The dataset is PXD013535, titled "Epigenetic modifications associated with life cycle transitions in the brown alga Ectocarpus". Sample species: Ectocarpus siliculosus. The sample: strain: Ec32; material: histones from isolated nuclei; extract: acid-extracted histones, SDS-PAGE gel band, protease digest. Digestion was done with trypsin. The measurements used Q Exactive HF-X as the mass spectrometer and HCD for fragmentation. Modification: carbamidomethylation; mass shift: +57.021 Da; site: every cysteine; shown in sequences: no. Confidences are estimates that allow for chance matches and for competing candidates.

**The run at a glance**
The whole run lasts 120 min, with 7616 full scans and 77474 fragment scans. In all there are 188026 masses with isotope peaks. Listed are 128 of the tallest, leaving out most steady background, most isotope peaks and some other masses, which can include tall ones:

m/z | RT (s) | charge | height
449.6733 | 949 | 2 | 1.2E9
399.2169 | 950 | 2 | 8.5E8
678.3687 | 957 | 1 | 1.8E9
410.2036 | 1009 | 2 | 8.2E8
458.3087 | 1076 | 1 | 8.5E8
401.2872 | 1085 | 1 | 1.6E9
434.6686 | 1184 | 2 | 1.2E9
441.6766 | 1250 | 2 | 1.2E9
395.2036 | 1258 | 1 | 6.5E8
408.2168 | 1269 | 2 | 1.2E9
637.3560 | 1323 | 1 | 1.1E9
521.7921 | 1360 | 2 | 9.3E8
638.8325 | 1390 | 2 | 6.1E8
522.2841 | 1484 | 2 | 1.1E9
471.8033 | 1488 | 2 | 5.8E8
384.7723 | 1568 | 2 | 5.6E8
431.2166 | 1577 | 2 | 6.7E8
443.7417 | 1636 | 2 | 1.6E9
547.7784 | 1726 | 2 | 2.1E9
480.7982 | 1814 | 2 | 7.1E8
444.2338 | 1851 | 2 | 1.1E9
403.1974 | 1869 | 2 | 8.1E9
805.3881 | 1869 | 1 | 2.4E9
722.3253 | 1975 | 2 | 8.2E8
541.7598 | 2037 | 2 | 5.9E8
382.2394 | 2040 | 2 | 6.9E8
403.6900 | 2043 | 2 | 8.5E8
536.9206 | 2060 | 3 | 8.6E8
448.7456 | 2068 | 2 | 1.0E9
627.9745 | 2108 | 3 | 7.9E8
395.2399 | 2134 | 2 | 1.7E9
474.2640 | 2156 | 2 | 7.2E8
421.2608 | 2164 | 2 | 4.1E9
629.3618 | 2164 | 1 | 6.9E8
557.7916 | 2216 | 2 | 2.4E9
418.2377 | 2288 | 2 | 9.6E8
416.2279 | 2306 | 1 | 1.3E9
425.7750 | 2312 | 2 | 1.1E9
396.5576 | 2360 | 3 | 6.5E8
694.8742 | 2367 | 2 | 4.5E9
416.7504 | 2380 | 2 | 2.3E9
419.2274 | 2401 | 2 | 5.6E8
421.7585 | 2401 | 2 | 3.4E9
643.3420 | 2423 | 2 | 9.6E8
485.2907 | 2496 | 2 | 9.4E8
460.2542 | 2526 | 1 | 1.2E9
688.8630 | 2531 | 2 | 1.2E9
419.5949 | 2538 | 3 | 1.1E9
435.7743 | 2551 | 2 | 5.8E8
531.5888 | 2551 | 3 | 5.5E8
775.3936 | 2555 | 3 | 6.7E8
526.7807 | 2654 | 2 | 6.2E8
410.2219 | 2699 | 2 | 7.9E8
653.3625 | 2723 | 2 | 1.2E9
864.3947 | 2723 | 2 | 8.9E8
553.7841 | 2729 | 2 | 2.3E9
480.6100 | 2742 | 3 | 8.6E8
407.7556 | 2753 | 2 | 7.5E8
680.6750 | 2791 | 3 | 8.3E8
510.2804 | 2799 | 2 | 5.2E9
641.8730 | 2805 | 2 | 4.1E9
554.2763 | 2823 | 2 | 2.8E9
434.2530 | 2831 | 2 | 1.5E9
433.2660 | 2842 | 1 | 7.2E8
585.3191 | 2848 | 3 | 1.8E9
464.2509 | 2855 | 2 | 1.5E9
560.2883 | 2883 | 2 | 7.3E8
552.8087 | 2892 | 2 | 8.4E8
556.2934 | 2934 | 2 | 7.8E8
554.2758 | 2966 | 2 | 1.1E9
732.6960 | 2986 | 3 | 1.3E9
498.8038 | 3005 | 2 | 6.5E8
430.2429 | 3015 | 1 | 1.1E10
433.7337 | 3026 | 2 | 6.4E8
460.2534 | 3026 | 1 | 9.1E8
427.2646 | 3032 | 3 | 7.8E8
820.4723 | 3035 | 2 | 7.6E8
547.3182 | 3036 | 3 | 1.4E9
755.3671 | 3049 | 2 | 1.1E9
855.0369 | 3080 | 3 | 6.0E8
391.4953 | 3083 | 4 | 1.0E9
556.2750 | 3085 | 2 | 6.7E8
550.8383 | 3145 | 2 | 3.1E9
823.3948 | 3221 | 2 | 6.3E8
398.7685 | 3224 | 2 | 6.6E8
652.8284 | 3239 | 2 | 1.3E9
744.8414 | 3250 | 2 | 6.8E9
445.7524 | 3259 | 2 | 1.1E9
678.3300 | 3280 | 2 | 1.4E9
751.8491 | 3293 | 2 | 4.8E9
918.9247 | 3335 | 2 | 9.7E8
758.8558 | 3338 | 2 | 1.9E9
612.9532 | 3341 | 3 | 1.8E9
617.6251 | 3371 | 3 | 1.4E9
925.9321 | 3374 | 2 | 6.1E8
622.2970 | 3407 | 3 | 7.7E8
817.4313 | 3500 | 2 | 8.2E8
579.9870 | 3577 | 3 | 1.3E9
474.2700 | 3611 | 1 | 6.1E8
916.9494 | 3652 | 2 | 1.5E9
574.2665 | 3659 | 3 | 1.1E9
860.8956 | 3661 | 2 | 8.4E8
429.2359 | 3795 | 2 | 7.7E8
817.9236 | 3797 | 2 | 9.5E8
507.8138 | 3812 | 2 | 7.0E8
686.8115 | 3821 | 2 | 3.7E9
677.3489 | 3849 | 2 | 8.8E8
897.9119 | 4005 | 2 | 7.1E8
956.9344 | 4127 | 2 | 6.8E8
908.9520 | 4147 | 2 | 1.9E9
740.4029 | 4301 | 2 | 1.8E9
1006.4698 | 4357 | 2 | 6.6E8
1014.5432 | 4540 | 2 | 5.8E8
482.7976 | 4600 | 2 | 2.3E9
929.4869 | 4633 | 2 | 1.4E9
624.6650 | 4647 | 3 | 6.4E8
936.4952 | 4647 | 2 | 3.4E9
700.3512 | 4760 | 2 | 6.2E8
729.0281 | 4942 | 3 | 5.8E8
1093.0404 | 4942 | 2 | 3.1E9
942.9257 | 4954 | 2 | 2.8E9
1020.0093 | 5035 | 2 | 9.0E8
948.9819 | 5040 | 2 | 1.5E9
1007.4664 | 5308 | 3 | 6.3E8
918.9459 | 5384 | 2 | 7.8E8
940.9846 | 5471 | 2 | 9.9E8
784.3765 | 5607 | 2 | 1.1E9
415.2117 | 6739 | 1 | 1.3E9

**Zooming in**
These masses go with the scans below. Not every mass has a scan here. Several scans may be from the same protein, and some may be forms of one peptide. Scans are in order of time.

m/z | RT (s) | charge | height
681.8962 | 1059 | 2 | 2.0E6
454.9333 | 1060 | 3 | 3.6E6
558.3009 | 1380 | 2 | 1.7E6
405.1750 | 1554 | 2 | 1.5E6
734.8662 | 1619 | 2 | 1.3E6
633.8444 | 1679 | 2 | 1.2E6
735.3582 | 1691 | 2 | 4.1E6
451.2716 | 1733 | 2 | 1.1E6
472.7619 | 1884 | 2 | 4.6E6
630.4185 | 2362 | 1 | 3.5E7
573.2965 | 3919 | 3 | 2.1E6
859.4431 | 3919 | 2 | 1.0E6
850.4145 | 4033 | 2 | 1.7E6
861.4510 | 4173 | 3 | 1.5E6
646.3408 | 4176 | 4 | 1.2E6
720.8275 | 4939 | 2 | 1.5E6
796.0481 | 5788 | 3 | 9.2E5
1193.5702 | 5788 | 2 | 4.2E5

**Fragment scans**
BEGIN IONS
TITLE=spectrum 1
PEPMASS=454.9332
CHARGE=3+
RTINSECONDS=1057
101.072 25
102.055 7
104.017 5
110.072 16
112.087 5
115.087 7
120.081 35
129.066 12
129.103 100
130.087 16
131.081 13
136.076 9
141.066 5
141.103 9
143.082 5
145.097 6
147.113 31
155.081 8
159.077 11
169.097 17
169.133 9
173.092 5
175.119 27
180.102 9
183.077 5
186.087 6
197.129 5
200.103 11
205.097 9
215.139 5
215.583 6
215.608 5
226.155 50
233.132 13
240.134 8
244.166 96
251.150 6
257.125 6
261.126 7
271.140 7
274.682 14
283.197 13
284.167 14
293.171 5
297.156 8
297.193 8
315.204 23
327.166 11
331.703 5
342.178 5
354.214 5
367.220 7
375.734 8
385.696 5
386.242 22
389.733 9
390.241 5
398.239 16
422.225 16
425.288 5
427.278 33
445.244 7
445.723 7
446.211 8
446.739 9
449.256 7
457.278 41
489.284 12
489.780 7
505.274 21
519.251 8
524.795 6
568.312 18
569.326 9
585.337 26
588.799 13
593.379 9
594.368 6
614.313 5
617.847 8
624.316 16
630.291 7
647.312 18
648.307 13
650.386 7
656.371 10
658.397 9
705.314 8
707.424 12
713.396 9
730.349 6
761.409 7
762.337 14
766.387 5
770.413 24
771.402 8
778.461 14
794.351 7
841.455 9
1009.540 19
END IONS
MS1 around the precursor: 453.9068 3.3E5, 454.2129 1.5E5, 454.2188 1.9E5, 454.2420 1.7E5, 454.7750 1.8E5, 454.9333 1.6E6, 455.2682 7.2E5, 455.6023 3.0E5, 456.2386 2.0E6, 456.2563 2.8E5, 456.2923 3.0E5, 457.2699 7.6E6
Peptide: KPKPAAGGAQAAAPK, 0.99
Source protein: Uncharacterized protein (Esi_0159_0041, D7FLE5)
Matched peaks:
ion	m/z
Q immonium	101.072
internal AA-CO	115.087
internal AG	129.066
y(1)-H2O	129.103
y(1)-NH3	130.087
internal PA-CO	141.103
internal AA	143.082
y(1)	147.113
internal PA	169.097
internal AGG	186.087
internal AQ	200.103
b(2)	226.155
internal PAA	240.134
y(2)	244.166
internal GAQ	257.125
internal AQA	271.140
y(6)++	293.171
internal PAAG	297.156
b(6)++	297.193
y(3)	315.204
internal AQAA	342.178
b(8)++	354.214
y(4)	386.242
b(9)++	389.733
b(10)-NH3++	445.244
precursor-NH3+++	449.256
y(5)	457.278
b(11)++	489.284
y(12)++	505.274
b(12)++	524.795
y(6)-NH3	568.312
y(13)++	569.326
y(6)	585.337
b(6)	593.379
y(14)++	617.847
y(7)	656.371
b(8)	707.424
y(8)	713.396
y(9)	770.413
b(9)	778.461
y(10)	841.455
y(12)	1009.540

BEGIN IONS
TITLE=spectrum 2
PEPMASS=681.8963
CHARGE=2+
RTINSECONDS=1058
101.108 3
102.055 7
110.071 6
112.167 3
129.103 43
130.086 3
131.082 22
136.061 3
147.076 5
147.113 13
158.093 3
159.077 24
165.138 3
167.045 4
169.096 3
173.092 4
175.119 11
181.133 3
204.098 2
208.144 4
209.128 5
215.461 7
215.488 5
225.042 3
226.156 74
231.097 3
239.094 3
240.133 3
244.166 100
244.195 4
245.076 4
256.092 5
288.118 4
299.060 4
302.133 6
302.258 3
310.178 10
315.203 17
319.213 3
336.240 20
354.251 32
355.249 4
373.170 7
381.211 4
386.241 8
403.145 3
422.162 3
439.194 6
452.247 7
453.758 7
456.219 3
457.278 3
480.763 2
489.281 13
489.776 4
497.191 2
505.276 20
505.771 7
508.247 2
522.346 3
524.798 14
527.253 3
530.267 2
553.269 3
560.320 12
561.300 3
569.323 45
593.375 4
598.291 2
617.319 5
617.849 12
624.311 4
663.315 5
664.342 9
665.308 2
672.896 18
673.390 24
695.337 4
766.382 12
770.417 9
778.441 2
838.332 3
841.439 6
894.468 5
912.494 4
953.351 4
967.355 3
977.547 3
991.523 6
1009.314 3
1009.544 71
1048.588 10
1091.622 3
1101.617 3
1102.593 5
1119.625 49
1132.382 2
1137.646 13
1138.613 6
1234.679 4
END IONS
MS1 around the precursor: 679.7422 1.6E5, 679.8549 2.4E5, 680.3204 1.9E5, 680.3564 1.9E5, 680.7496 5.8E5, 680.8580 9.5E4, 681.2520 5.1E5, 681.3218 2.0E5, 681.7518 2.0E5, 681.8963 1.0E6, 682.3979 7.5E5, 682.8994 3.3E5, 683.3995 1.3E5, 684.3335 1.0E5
Same neutral mass as scan 1, at another charge and at about the same time. Recurring here: scan 1's y(3), y(4), y(5), y(9), y(12), y(12)++, y(13)++ and y(14)++.
Peptide: KPKPAAGGAQAAAPK, 0.99
Source protein: Uncharacterized protein (Esi_0159_0041, D7FLE5)
Matched peaks:
ion	m/z
a(1)	101.108
y(1)-H2O	129.103
y(1)-NH3	130.086
y(1)	147.113
internal PA	169.096
b(2)-H2O	208.144
b(2)-NH3	209.128
b(2)	226.156
internal PAA	240.133
y(2)	244.166
y(3)	315.203
b(3)-H2O	336.240
b(3)	354.251
y(4)	386.241
b(10)++	453.758
y(5)	457.278
b(11)-NH3++	480.763
b(11)++	489.281
y(12)++	505.276
b(5)	522.346
b(12)++	524.798
b(13)++	560.320
y(13)++	569.323
b(6)	593.375
y(14)++	617.849
precursor-H2O++	672.896
precursor-NH3++	673.390
y(9)	770.417
y(11)	912.494
b(11)	977.547
y(12)	1009.544
b(12)	1048.588
b(13)-H2O	1101.617
b(13)-NH3	1102.593
b(13)	1119.625
y(13)	1137.646
y(14)	1234.679

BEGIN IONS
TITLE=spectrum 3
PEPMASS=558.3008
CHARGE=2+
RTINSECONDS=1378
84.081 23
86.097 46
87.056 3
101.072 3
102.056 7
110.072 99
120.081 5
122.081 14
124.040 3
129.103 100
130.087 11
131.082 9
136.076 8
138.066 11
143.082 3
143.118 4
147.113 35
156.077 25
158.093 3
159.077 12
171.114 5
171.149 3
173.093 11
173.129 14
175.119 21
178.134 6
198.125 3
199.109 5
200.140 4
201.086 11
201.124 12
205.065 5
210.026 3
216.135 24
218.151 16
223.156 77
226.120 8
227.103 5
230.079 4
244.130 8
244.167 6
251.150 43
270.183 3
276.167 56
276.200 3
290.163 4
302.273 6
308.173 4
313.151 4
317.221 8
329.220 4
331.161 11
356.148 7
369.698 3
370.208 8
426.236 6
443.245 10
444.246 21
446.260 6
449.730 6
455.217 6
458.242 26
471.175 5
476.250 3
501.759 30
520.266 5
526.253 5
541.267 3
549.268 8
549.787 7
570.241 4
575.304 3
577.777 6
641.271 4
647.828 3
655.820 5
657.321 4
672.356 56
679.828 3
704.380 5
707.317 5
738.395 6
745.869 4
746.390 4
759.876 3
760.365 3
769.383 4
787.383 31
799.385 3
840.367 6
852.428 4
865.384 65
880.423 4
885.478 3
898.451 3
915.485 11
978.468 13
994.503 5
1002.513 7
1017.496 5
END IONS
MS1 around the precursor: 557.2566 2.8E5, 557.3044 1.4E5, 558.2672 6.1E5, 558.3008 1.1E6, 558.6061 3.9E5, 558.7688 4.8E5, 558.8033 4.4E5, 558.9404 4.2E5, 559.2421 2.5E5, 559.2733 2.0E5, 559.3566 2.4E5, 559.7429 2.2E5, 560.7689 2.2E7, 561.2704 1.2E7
Peptide: LSKDPEEVAK, 0.99
Source protein: Shikimate Kinase (SK, D8LTH1)
Matched peaks:
ion	m/z
K-NH3 immonium	84.081
L/I immonium	86.097
E immonium	102.056
y(1)-H2O	129.103
y(1)-NH3	130.087
y(1)	147.113
a(2)	173.129
y(2)-H2O	200.140
b(2)	201.124
y(2)	218.151
internal SKD-H2O	313.151
y(3)	317.221
b(3)	329.220
internal SKD	331.161
internal PEE	356.148
b(4)-H2O	426.236
b(4)	444.246
y(4)	446.260
b(8)++	449.730
internal PEEV	455.217
y(8)++	458.242
internal DPEE	471.175
y(9)++	501.759
internal PEEVA	526.253
precursor-NH3++	549.787
y(5)	575.304
y(6)	672.356
y(7)	787.383
b(7)	799.385
b(8)	898.451
y(8)	915.485
y(9)	1002.513
Likely interfering peptide: HIGTGGMADTR (2+, m/z 558.27): y(1) 175.119, b(2) 251.150, y(2) 276.167, b(3) 308.173, y(7) 707.317, b(9) 840.367, y(9) 865.384, y(10) 978.468

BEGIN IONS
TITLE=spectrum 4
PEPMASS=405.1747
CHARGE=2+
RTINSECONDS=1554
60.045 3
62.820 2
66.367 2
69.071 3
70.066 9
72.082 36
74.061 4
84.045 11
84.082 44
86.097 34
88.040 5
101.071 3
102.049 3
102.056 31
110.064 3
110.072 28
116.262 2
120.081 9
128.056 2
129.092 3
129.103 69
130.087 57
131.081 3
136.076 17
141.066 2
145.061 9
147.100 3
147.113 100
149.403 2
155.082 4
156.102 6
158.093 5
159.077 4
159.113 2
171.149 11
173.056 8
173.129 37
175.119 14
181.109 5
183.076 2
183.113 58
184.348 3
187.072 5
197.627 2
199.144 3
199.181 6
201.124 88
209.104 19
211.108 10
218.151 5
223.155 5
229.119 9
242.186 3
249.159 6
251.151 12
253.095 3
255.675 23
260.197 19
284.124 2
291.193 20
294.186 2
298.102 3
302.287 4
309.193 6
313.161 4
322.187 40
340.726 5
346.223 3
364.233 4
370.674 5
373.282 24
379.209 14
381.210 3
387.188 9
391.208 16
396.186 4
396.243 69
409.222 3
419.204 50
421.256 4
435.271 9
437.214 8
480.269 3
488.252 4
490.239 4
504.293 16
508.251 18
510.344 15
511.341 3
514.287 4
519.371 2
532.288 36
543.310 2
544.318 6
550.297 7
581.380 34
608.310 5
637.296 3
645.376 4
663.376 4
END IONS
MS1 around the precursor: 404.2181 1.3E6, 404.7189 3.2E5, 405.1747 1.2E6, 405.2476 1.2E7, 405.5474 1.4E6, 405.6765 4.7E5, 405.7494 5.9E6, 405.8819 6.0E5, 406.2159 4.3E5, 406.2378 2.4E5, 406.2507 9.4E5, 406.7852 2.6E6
Peptide: DGEEGFR, 0.75
Source protein: Shikimate Kinase (SK, D8LTH1), if the peptide is right
Matched peaks:
ion	m/z
E-H2O immonium	84.045
a(1)	88.040
E immonium	102.056
F immonium	120.081
a(2)	145.061
y(1)-NH3	158.093
b(2)	173.056
y(1)	175.119
y(2)	322.187
y(3)	379.209
y(4)-H2O	490.239
y(4)	508.251
y(5)	637.296

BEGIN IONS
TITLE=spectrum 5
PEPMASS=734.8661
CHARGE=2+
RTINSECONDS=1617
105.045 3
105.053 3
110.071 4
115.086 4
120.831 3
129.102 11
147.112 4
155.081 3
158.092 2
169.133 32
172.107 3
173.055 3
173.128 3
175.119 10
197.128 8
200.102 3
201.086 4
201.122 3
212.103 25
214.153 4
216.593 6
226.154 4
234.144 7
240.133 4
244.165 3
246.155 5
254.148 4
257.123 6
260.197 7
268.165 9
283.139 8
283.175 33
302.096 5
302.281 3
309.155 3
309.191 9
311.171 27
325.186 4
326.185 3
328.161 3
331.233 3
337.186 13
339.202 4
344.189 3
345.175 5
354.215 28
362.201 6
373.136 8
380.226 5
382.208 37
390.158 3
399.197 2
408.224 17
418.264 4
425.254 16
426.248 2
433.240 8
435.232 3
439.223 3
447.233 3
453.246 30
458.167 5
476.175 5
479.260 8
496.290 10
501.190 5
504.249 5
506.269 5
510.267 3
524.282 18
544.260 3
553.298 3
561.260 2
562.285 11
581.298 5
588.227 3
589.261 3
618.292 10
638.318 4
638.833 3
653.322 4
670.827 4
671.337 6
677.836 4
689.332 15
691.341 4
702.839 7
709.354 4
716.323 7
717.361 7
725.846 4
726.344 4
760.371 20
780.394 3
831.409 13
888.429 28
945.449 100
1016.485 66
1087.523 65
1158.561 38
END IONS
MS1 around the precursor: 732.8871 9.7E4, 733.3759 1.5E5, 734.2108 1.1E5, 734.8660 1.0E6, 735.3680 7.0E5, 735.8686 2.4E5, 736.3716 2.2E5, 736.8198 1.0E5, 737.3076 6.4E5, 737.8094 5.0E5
Peptide: GGPVAAAGGAAANGGSGAR, 0.99
Source protein: Uncharacterized protein (Esi_0159_0041, D7FLE5)
Matched peaks:
ion	m/z
internal GP	155.081
y(1)-NH3	158.092
internal PV-CO	169.133
y(1)	175.119
internal PV	197.128
internal AAG	200.102
b(3)	212.103
y(2)	246.155
internal GPV	254.148
internal AAN	257.123
internal PVA	268.165
a(4)	283.175
b(4)	311.171
internal GPVA	325.186
internal AAAN	328.161
internal PVAA	339.202
a(5)	354.215
b(5)	382.208
b(6)-H2O	435.232
y(5)	447.233
b(6)	453.246
a(7)	496.290
y(6)	504.249
b(7)-H2O	506.269
b(7)	524.282
y(14)++	544.260
b(8)	581.298
y(7)	618.292
b(9)	638.318
y(17)++	677.836
y(8)	689.332
b(10)-H2O	691.341
b(10)	709.354
precursor-NH3++	726.344
y(9)	760.371
b(11)	780.394
y(10)	831.409
y(11)	888.429
y(12)	945.449
y(13)	1016.485
y(14)	1087.523
y(15)	1158.561

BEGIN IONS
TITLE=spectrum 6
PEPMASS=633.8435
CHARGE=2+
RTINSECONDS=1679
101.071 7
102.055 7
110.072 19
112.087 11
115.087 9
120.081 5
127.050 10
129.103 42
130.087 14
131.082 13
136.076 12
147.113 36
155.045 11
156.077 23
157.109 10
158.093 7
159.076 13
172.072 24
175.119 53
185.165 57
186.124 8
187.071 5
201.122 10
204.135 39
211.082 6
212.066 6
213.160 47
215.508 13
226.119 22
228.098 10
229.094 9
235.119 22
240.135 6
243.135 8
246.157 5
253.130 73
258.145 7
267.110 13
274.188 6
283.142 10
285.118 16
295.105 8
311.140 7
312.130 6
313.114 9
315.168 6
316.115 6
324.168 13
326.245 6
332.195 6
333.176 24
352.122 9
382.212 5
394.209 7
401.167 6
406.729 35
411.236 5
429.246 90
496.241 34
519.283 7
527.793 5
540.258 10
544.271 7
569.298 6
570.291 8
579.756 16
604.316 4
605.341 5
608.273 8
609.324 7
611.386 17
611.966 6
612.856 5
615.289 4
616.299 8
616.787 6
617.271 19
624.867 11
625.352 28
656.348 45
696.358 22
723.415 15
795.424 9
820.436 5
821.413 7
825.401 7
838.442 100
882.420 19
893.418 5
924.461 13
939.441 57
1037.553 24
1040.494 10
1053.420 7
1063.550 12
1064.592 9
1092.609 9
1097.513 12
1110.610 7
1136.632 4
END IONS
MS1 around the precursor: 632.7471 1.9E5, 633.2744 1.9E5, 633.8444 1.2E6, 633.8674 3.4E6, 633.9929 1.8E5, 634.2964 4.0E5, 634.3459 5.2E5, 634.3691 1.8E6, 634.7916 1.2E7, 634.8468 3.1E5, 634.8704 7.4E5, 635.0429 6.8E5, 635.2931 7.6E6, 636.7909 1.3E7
Peptide: RPLLAGDDPQGK, 0.90
Source protein: Shikimate Kinase (SK, D8LTH1)
Matched peaks:
ion	m/z
Q immonium	101.071
R-NH3 immonium	112.087
y(1)-H2O	129.103
y(1)-NH3	130.087
y(1)	147.113
y(2)-H2O	186.124
y(2)	204.135
internal PQG	283.142
y(3)-NH3	315.168
y(3)	332.195
y(4)-H2O	411.236
y(4)	429.246
y(5)	544.271
b(7)	723.415
b(8)-H2O	820.436
b(8)-NH3	821.413
b(8)	838.442
b(10)	1063.550
Likely interfering peptide: GNGTGGESIYGEK (2+, m/z 634.79): b(2) 172.072, b(3) 229.094, y(3) 333.176, y(4) 496.241, y(5) 609.324, y(6) 696.358, y(7) 825.401, y(8) 882.420, y(9) 939.441, y(10) 1040.494, y(11) 1097.513

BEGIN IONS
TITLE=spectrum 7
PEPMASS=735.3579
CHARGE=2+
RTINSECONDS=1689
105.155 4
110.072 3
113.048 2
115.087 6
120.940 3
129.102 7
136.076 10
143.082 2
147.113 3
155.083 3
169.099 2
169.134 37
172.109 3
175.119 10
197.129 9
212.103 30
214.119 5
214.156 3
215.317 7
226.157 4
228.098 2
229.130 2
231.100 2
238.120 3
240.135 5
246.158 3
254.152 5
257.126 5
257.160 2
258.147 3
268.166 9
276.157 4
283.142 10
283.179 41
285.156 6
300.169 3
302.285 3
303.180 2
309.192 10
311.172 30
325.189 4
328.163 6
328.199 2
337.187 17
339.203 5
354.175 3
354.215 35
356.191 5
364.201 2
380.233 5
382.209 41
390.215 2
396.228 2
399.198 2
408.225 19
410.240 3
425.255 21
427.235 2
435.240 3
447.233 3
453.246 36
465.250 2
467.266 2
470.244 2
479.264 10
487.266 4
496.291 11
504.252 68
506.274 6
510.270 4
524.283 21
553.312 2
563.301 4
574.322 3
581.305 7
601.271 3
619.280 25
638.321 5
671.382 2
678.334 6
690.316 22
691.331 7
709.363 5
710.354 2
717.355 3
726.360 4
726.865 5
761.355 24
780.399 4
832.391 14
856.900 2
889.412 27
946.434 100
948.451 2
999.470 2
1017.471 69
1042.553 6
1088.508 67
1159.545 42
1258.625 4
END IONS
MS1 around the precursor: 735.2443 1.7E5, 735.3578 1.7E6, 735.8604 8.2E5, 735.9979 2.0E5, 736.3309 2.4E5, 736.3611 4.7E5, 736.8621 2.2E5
Against scan 5, this peptide measures about 0.98 Da heavier. The peaks in common include scan 5's b(8), b(9), b(10), b(11), y(1), y(2), y(5) and y(6). Shifted by that mass: that scan's y(7) to 619.280, y(8) to 690.316, y(9) to 761.355, y(10) to 832.391, y(11) to 889.412.
Peptide: GGPVAAAGGAAAN(+0.98)GGSGAR, 0.99
Source protein: Uncharacterized protein (Esi_0159_0041, D7FLE5)
Matched peaks:
ion	m/z
internal AA-CO	115.087
internal AA	143.082
internal GP	155.083
internal PV-CO	169.134
y(1)	175.119
internal PV	197.129
b(3)	212.103
internal AAA	214.119
y(2)-NH3	229.130
y(2)	246.158
internal GPV	254.152
internal AAGG	257.126
internal PVA	268.166
a(4)	283.179
y(3)	303.180
b(4)	311.172
internal GPVA	325.189
internal PVAA	339.203
a(5)	354.215
b(5)-H2O	364.201
b(5)	382.209
internal PVAAA	410.240
b(6)-H2O	435.240
y(5)	447.233
b(6)	453.246
a(7)	496.291
y(6)	504.252
b(7)-H2O	506.274
b(7)	524.283
a(8)	553.312
b(8)	581.305
y(7)-H2O	601.271
y(7)	619.280
b(9)	638.321
y(17)++	678.334
y(8)	690.316
b(10)	709.363
precursor-H2O++	726.360
precursor-H2O++ iso1	726.865
y(9)	761.355
b(11)	780.399
y(10)	832.391
y(11)	889.412
y(12)	946.434
b(13)-H2O	948.451
y(13)	1017.471
y(14)	1088.508
y(15)	1159.545
y(16)	1258.625

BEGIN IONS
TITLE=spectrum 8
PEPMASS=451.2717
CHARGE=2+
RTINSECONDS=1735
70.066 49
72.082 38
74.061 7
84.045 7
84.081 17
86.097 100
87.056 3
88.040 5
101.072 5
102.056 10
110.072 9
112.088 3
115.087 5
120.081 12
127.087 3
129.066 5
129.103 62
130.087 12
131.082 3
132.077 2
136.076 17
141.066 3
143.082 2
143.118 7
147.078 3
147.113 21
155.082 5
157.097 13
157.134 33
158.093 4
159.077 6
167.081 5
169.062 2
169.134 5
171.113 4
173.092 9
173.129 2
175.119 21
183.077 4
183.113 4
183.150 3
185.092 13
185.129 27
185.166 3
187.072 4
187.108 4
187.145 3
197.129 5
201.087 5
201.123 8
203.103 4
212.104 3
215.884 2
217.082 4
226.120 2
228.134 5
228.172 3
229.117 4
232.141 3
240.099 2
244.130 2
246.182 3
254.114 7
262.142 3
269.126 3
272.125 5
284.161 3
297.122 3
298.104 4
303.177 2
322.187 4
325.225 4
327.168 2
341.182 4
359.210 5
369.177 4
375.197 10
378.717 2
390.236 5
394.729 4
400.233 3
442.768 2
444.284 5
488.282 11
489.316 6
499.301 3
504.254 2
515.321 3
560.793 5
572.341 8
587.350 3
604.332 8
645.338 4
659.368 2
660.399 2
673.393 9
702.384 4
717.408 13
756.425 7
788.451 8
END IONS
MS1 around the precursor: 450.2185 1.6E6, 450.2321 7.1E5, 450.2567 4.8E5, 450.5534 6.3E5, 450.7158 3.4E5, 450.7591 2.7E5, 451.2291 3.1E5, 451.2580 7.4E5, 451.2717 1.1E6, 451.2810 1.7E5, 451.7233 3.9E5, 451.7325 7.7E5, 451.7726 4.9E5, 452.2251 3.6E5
Peptide: IALDVKDK, 0.80
Source protein: Uncharacterized protein (Esi_0159_0041, D7FLE5), if the peptide is right
Matched peaks:
ion	m/z
V immonium	72.082
K-NH3 immonium	84.081
L/I immonium	86.097
D immonium	88.040
y(1)-H2O	129.103
y(1)-NH3	130.087
y(1)	147.113
a(2)	157.134
b(2)	185.129
y(2)-H2O	244.130
y(2)	262.142
y(6)++	359.210
y(3)	390.236
y(7)++	394.729
y(5)	604.332
y(6)	717.408
y(7)	788.451

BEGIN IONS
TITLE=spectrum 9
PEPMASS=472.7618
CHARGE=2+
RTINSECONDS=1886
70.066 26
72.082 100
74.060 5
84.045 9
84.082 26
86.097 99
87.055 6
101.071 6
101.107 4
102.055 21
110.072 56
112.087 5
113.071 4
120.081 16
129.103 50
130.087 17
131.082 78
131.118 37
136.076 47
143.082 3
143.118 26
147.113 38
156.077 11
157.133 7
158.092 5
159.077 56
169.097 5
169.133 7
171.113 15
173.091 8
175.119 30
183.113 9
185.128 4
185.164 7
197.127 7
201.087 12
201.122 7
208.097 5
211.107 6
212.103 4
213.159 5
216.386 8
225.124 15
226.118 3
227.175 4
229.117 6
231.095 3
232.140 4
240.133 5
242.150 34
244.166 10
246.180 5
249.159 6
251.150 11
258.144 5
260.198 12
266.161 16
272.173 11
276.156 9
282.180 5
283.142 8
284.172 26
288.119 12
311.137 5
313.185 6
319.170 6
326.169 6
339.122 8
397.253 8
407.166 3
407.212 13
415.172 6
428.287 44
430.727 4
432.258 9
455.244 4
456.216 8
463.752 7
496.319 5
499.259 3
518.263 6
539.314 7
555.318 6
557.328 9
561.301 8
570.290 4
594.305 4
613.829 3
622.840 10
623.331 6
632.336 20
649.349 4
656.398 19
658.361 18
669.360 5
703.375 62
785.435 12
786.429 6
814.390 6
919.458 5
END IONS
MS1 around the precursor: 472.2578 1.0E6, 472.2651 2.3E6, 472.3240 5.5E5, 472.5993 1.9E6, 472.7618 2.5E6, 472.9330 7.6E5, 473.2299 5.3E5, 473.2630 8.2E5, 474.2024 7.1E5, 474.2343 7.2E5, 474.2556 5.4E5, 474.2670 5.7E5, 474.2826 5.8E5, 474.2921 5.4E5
Peptide: LQAAELGSR, 0.98
Source protein: Shikimate Kinase (SK, D8LTH1)
Matched peaks:
ion	m/z
E-H2O immonium	84.045
L/I immonium	86.097
Q immonium	101.071
E immonium	102.055
R-NH3 immonium	112.087
y(1)-NH3	158.092
y(1)	175.119
b(2)-NH3	225.124
internal LGS-H2O	240.133
b(2)	242.150
internal LGS	258.144
b(3)	313.185
y(3)	319.170
y(8)-H2O++	407.212
y(4)	432.258
precursor-H2O++	463.752
y(5)	561.301
y(6)	632.336
y(7)	703.375

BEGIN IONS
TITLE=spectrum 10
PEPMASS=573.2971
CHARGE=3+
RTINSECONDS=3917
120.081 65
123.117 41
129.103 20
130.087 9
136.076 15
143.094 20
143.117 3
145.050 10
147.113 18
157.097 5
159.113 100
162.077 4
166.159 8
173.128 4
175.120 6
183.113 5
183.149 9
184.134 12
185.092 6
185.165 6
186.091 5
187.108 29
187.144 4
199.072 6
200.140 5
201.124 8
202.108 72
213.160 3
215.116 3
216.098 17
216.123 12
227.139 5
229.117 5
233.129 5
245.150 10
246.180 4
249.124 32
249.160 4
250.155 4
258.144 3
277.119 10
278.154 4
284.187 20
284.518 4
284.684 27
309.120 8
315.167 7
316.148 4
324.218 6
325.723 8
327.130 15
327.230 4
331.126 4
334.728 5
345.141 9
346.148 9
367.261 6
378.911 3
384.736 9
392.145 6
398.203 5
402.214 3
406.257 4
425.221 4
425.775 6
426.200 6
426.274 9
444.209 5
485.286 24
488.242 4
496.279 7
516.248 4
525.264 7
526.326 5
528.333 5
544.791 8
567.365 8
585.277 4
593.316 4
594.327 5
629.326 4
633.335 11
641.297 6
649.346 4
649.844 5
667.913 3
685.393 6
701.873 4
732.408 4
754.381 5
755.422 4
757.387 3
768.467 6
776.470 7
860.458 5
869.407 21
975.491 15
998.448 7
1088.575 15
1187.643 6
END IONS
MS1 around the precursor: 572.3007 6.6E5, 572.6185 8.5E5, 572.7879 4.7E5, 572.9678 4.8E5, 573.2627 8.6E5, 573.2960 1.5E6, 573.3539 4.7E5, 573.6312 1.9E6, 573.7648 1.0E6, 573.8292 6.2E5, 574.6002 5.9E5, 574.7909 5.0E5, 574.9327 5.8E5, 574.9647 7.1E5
Peptide: SVESQVLDQVHSYVK, 0.99
Source protein: Shikimate Kinase (SK, D8LTH1)
Matched peaks:
ion	m/z
y(1)-H2O	129.103
y(1)-NH3	130.087
Y immonium	136.076
y(1)	147.113
a(2)	159.113
b(2)	187.108
y(2)	246.180
internal SQV	315.167
b(3)	316.148
internal ESQ-H2O	327.130
internal ESQ	345.141
internal VESQ	444.209
y(8)++	488.242
y(4)	496.279
y(9)++	544.791
y(10)++	594.327
y(5)	633.335
y(11)-H2O++	649.346
y(11)-NH3++	649.844
y(12)++	701.873
y(6)	732.408
y(13)-H2O++	757.387
y(7)	860.458
y(8)	975.491
y(9)	1088.575
y(10)	1187.643

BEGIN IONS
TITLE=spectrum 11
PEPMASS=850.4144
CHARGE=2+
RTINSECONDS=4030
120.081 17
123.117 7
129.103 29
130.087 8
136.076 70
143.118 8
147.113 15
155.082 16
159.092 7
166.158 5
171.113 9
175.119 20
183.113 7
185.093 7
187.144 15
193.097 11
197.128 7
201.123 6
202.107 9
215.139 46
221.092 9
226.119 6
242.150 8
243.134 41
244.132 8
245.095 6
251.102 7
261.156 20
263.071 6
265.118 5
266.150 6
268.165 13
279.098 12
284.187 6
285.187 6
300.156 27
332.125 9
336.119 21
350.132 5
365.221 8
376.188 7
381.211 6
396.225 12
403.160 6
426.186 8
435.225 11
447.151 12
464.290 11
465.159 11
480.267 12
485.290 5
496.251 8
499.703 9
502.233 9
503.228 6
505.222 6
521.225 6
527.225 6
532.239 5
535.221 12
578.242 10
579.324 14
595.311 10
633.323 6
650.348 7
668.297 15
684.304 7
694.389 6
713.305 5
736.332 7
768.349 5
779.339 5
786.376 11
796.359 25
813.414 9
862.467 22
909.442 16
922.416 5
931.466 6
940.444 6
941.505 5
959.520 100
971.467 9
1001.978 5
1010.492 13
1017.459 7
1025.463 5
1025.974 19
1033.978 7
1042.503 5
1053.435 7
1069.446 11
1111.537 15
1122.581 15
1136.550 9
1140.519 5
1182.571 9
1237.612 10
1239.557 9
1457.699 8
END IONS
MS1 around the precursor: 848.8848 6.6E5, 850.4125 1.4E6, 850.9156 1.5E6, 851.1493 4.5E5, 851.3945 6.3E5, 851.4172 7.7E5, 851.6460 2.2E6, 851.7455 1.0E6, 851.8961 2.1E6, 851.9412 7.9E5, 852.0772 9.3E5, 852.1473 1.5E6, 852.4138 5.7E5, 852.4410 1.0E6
Peptide: LEGYDYPPAVVDAYK, 0.99
Source protein: Uncharacterized protein (Esi_0159_0041, D7FLE5)
Matched peaks:
ion	m/z
y(1)-H2O	129.103
y(1)-NH3	130.087
Y immonium	136.076
y(1)	147.113
a(2)	215.139
b(2)	243.134
internal PPA	266.150
internal PAV	268.165
b(3)	300.156
internal EGY-H2O	332.125
internal GYD	336.119
internal EGY	350.132
internal PPAV	365.221
y(3)	381.211
internal PPAVV	464.290
internal EGYD	465.159
y(9)++	480.267
b(5)	578.242
y(5)	595.311
y(8)	862.467
y(9)-H2O	941.505
y(9)	959.520
y(10)	1122.581
y(11)	1237.612
y(13)	1457.699

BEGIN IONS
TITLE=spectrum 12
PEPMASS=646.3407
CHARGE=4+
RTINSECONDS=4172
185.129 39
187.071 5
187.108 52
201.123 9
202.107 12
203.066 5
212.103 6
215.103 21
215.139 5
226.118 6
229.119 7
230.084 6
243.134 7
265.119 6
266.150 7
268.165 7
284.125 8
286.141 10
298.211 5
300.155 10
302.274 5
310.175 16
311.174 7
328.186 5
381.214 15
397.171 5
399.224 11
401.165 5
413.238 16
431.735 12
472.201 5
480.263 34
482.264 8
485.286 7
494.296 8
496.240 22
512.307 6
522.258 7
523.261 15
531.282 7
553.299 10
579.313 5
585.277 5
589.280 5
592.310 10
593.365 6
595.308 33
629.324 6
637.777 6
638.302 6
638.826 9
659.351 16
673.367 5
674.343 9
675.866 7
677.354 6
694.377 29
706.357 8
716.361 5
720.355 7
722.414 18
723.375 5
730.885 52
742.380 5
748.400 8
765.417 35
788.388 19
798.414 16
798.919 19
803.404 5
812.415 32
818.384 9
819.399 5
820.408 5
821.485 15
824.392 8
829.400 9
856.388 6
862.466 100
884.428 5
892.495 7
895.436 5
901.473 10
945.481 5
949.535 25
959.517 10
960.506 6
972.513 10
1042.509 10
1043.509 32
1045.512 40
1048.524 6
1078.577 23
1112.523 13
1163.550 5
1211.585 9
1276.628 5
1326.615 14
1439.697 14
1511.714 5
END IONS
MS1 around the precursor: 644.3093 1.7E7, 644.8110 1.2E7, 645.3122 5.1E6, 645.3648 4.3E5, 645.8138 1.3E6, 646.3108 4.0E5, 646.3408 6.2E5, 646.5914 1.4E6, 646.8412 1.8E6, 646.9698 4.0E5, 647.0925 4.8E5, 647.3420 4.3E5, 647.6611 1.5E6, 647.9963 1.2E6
Against scan 11, this peptide measures about 882.52 Da heavier. The peaks in common include scan 11's y(3), y(5), y(8), y(9) and y(9)++.
Peptide: IALDVKDKLEGYDYPPAVVDAYK, 0.99
Source protein: Uncharacterized protein (Esi_0159_0041, D7FLE5)
Matched peaks:
ion	m/z
b(2)	185.129
internal EG	187.071
internal DV-CO	187.108
internal LD-CO	201.123
internal DV	215.103
internal LE-CO	215.139
internal LD	229.119
internal LE	243.134
internal PPA	266.150
internal PAV	268.165
internal VDA	286.141
b(3)	298.211
internal ALD	300.155
y(2)	310.175
internal LDV	328.186
y(3)	381.214
internal ALDV	399.224
b(4)	413.238
y(8)++	431.735
y(9)++	480.263
internal PAVVD	482.264
b(5)-H2O	494.296
y(4)	496.240
b(5)	512.307
internal PAVVDA	553.299
internal PPAVVD	579.313
y(5)	595.308
b(12)++	673.367
y(6)-NH3	677.354
y(6)	694.377
b(13)++	730.885
y(7)	765.417
b(14)-H2O++	803.404
b(14)++	812.415
y(8)	862.466
y(9)	959.517

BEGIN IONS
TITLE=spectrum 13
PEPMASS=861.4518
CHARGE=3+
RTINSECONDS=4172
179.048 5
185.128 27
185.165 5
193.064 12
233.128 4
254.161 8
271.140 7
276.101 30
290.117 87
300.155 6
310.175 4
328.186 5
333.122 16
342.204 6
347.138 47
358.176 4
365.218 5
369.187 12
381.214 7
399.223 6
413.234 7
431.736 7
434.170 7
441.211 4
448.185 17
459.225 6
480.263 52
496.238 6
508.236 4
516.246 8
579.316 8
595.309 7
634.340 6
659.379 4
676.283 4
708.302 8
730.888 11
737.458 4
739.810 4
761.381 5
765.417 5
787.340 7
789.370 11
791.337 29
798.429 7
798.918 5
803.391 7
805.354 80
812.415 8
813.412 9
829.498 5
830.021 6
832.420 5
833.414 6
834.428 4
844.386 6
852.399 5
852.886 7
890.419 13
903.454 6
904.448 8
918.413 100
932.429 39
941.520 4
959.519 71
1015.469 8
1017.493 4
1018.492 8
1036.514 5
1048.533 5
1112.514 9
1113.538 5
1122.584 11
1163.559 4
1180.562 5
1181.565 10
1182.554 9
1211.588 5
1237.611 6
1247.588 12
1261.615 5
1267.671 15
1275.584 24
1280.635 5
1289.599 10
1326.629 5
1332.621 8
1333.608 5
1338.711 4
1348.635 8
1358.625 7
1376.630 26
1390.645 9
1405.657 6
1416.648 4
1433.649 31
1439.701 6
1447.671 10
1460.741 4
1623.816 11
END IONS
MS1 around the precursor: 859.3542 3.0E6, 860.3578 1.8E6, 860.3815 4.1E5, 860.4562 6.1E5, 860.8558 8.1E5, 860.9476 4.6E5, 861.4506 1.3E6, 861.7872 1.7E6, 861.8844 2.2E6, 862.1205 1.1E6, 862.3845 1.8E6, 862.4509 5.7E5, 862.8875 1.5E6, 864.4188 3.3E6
The same neutral mass as scan 12, at another charge and at about the same time. The peaks in common include scan 12's y(2), y(3), y(4), y(5), y(7), y(8)++, y(9) and y(9)++.
Peptide: IALDVKDKLEGYDYPPAVVDAYK, 0.99
Source protein: Uncharacterized protein (Esi_0159_0041, D7FLE5)
Matched peaks:
ion	m/z
b(2)	185.128
internal ALD	300.155
y(2)	310.175
internal LDV	328.186
internal YPP	358.176
internal PPAV	365.218
y(3)	381.214
internal ALDV	399.223
b(4)	413.234
y(8)++	431.736
y(9)++	480.263
y(4)	496.238
internal PPAVVD	579.316
y(5)	595.309
b(13)++	730.888
y(7)	765.417
b(14)++	812.415
y(9)	959.519
y(10)	1122.584
y(11)	1237.611
b(14)	1623.816

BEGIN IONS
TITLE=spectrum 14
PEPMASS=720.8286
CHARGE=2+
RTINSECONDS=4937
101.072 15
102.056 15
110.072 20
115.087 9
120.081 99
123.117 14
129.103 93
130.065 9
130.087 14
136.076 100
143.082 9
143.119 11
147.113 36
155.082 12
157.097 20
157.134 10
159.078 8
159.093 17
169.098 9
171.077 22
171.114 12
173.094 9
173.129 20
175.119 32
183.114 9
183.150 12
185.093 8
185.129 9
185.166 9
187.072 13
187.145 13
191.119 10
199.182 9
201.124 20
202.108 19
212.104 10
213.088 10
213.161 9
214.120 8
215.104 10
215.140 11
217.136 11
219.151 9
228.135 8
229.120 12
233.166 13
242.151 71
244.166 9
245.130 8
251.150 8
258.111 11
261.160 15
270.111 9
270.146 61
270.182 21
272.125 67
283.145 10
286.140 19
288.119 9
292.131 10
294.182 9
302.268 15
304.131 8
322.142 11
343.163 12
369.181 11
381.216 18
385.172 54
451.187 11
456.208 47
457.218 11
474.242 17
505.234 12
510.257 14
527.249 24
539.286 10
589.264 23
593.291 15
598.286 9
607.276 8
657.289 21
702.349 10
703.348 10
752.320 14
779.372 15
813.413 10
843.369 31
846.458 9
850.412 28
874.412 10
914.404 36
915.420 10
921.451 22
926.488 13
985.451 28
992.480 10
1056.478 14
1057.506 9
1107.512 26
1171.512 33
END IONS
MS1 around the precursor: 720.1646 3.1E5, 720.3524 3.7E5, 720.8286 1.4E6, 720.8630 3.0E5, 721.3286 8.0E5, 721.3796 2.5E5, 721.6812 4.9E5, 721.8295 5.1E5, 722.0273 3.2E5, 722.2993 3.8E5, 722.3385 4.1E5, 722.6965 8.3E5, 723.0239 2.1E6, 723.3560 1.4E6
Peptide: (+42.01)-AGVDAAAWM(+15.99)ESFK, 0.99
Source protein: Uncharacterized protein (Esi_0159_0041, D7FLE5)
Matched peaks:
ion	m/z
E immonium	102.056
F immonium	120.081
y(1)-H2O	129.103
y(1)-NH3	130.087
a(2)	143.082
y(1)	147.113
W immonium	159.093
b(2)	171.077
internal AAA	214.120
a(3)	242.151
internal DAA	258.111
b(3)	270.146
internal GVD	272.125
internal VDA	286.140
y(2)	294.182
internal GVDA	343.163
y(3)	381.216
b(4)	385.172
b(5)	456.208
y(4)	510.257
b(6)	527.249
y(5)-CH4SO	593.291
b(7)	598.286
y(5)	657.289
y(6)-CH4SO	779.372
y(6)	843.369
y(7)-CH4SO	850.412
y(7)	914.404
y(8)-CH4SO	921.451
y(8)	985.451
y(9)-CH4SO	992.480
y(9)	1056.478
y(10)-CH4SO	1107.512
y(10)	1171.512

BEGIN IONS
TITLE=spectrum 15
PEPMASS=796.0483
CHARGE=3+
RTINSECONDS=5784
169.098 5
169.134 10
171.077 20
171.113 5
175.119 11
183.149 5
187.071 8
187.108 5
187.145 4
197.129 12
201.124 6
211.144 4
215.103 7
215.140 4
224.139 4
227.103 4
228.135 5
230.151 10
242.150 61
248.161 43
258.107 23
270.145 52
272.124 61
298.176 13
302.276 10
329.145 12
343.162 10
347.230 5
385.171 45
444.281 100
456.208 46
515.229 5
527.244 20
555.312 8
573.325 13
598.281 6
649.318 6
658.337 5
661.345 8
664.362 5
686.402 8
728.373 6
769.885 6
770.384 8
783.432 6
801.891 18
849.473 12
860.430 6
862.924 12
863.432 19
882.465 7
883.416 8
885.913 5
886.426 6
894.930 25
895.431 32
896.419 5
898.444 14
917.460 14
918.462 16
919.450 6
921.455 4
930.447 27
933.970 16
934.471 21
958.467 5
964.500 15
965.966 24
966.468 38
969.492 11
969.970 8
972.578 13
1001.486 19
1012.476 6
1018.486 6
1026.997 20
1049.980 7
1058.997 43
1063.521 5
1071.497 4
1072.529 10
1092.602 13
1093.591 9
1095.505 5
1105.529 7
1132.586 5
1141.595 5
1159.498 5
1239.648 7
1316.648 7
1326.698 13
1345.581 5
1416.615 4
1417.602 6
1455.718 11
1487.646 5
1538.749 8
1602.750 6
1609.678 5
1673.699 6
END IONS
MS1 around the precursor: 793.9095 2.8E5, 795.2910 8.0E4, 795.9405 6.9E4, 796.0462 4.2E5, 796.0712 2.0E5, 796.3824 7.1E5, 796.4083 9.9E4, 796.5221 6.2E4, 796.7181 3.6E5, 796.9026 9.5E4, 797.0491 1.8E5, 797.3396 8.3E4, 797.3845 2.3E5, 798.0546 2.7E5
Compared with scan 14, this peptide measures about 945.48 Da heavier. The peaks in common include scan 14's b(2), b(3), b(4), b(5), b(6) and b(7). Shifted by that mass: scan 14's y(1) to 1092.602 (y(9) here), y(3) to 1326.698 (y(11) here).
Peptide: (+42.01)-AGVDAAAWM(+15.99)ESFKDYLEPVTK, 0.99
Source protein: Uncharacterized protein (Esi_0159_0041, D7FLE5)
Matched peaks:
ion	m/z
internal PV-CO	169.134
b(2)	171.077
internal DA	187.071
internal VD-CO	187.108
internal PV	197.129
internal VT	201.124
internal VD	215.103
internal EP	227.103
y(2)-H2O	230.151
a(3)	242.150
y(2)	248.161
internal DAA	258.107
b(3)	270.145
internal GVD	272.124
internal PVT	298.176
internal DAAA	329.145
internal GVDA	343.162
y(3)	347.230
b(4)	385.171
y(4)	444.281
b(5)	456.208
b(6)	527.244
y(5)-H2O	555.312
y(5)	573.325
b(7)	598.281
y(6)	686.402
y(12)++	728.373
y(13)-CH4SO++	769.885
y(13)-CH4SO++ iso1	770.384
y(13)++	801.891
y(7)	849.473
y(14)++	894.930
y(14)++ iso1	895.431
y(15)-CH4SO++	898.444
y(15)++	930.447
y(16)-CH4SO++	933.970
y(16)-CH4SO++ iso1	934.471
y(8)	964.500
y(16)++	965.966
y(16)++ iso1	966.468
y(17)-CH4SO++	969.492
y(17)++	1001.486
y(18)-CH4SO++	1026.997
y(18)++	1058.997
y(9)	1092.602
y(11)	1326.698

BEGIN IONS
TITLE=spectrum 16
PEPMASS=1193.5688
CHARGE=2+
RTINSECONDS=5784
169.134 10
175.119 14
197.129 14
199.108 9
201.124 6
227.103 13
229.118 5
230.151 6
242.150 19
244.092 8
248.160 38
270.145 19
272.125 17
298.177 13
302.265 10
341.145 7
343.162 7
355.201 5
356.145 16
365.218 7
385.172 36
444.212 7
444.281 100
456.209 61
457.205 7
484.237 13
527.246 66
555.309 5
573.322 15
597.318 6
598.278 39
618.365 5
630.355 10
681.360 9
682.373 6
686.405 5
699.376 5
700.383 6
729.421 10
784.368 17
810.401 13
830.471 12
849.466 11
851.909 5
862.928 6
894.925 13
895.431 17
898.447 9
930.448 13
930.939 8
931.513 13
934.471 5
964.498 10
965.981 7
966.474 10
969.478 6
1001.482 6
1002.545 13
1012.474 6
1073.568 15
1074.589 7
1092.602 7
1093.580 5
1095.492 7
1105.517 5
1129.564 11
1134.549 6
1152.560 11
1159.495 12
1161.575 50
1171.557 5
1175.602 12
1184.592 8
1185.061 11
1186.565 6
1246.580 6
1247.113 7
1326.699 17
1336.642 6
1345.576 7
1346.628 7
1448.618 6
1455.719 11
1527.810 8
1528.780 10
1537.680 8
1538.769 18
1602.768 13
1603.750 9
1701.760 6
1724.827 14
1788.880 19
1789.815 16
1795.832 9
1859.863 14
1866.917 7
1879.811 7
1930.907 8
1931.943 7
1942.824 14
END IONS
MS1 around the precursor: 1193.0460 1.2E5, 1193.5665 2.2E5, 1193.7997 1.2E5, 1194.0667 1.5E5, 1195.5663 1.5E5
The same neutral mass as scan 15, in a different charge state and at about the same time. The peaks in common include scan 15's y(7), y(8), y(9), y(11), y(14)++, y(15)++, y(16)++ and y(17)++.
Peptide: (+42.01)-AGVDAAAWM(+15.99)ESFKDYLEPVTK, 0.99
Source protein: Uncharacterized protein (Esi_0159_0041, D7FLE5)
Matched peaks:
ion	m/z
internal PV-CO	169.134
internal PV	197.129
internal EP-CO	199.108
internal VT	201.124
internal EP	227.103
y(2)-H2O	230.151
a(3)	242.150
y(2)	248.160
b(3)	270.145
internal GVD	272.125
internal PVT	298.177
internal GVDA	343.162
b(4)	385.172
y(4)	444.281
b(5)	456.209
b(6)	527.246
y(5)-H2O	555.309
y(5)	573.322
b(7)	598.278
y(6)	686.405
b(8)	784.368
y(7)	849.466
y(14)-CH4SO++	862.928
y(14)++	894.925
y(14)++ iso1	895.431
y(15)-CH4SO++	898.447
y(15)++	930.448
y(8)	964.498
y(16)++	965.981
y(17)++	1001.482
y(9)-H2O	1074.589
y(9)	1092.602
precursor-CH4SO++	1161.575
precursor-NH3++	1185.061
y(11)	1326.699
y(12)	1455.719
b(14)	1537.680
y(13)-CH4SO	1538.769
y(13)	1602.768
y(14)	1788.880
b(16)-H2O	1795.832
y(15)	1859.863
y(16)-CH4SO	1866.917
y(16)	1930.907
b(17)	1942.824

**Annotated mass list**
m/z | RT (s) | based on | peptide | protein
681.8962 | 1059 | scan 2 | KPKPAAGGAQAAAPK | Uncharacterized protein (D7FLE5)
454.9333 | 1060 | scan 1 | KPKPAAGGAQAAAPK | Uncharacterized protein (D7FLE5)
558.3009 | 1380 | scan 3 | LSKDPEEVAK | Shikimate Kinase (D8LTH1)
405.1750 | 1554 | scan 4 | DGEEGFR (uncertain) | Shikimate Kinase (D8LTH1), if the peptide is right
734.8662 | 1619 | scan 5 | GGPVAAAGGAAANGGSGAR | Uncharacterized protein (D7FLE5)
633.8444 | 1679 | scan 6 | RPLLAGDDPQGK | Shikimate Kinase (D8LTH1)
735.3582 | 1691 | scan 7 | GGPVAAAGGAAAN(+0.98)GGSGAR | Uncharacterized protein (D7FLE5)
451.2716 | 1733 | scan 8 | IALDVKDK (uncertain) | Uncharacterized protein (D7FLE5), if the peptide is right
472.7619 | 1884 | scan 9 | LQAAELGSR | Shikimate Kinase (D8LTH1)
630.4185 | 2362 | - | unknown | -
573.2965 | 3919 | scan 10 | SVESQVLDQVHSYVK | Shikimate Kinase (D8LTH1)
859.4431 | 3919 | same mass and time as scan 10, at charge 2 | SVESQVLDQVHSYVK | Shikimate Kinase (D8LTH1)
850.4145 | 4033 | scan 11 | LEGYDYPPAVVDAYK | Uncharacterized protein (D7FLE5)
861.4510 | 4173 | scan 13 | IALDVKDKLEGYDYPPAVVDAYK | Uncharacterized protein (D7FLE5)
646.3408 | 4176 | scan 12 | IALDVKDKLEGYDYPPAVVDAYK | Uncharacterized protein (D7FLE5)
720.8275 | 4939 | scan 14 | (+42.01)-AGVDAAAWM(+15.99)ESFK | Uncharacterized protein (D7FLE5)
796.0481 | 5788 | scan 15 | (+42.01)-AGVDAAAWM(+15.99)ESFKDYLEPVTK | Uncharacterized protein (D7FLE5)
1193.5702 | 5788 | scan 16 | (+42.01)-AGVDAAAWM(+15.99)ESFKDYLEPVTK | Uncharacterized protein (D7FLE5)

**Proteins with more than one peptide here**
- Scans 1, 2, 5, 7, 11, 12, 13, 14, 15 and 16: 6 peptides of Uncharacterized protein (Esi_0159_0041, D7FLE5). These scans cover residues 2-45, 115-133 and 139-153 of its 305 residues. Scan 8 may belong here too.
- Scans 3, 6, 9 and 10: 4 peptides of Shikimate Kinase (SK, D8LTH1). These scans cover residues 18-26, 87-101 and 139-160 of its 224 residues. Scan 4 may belong here too.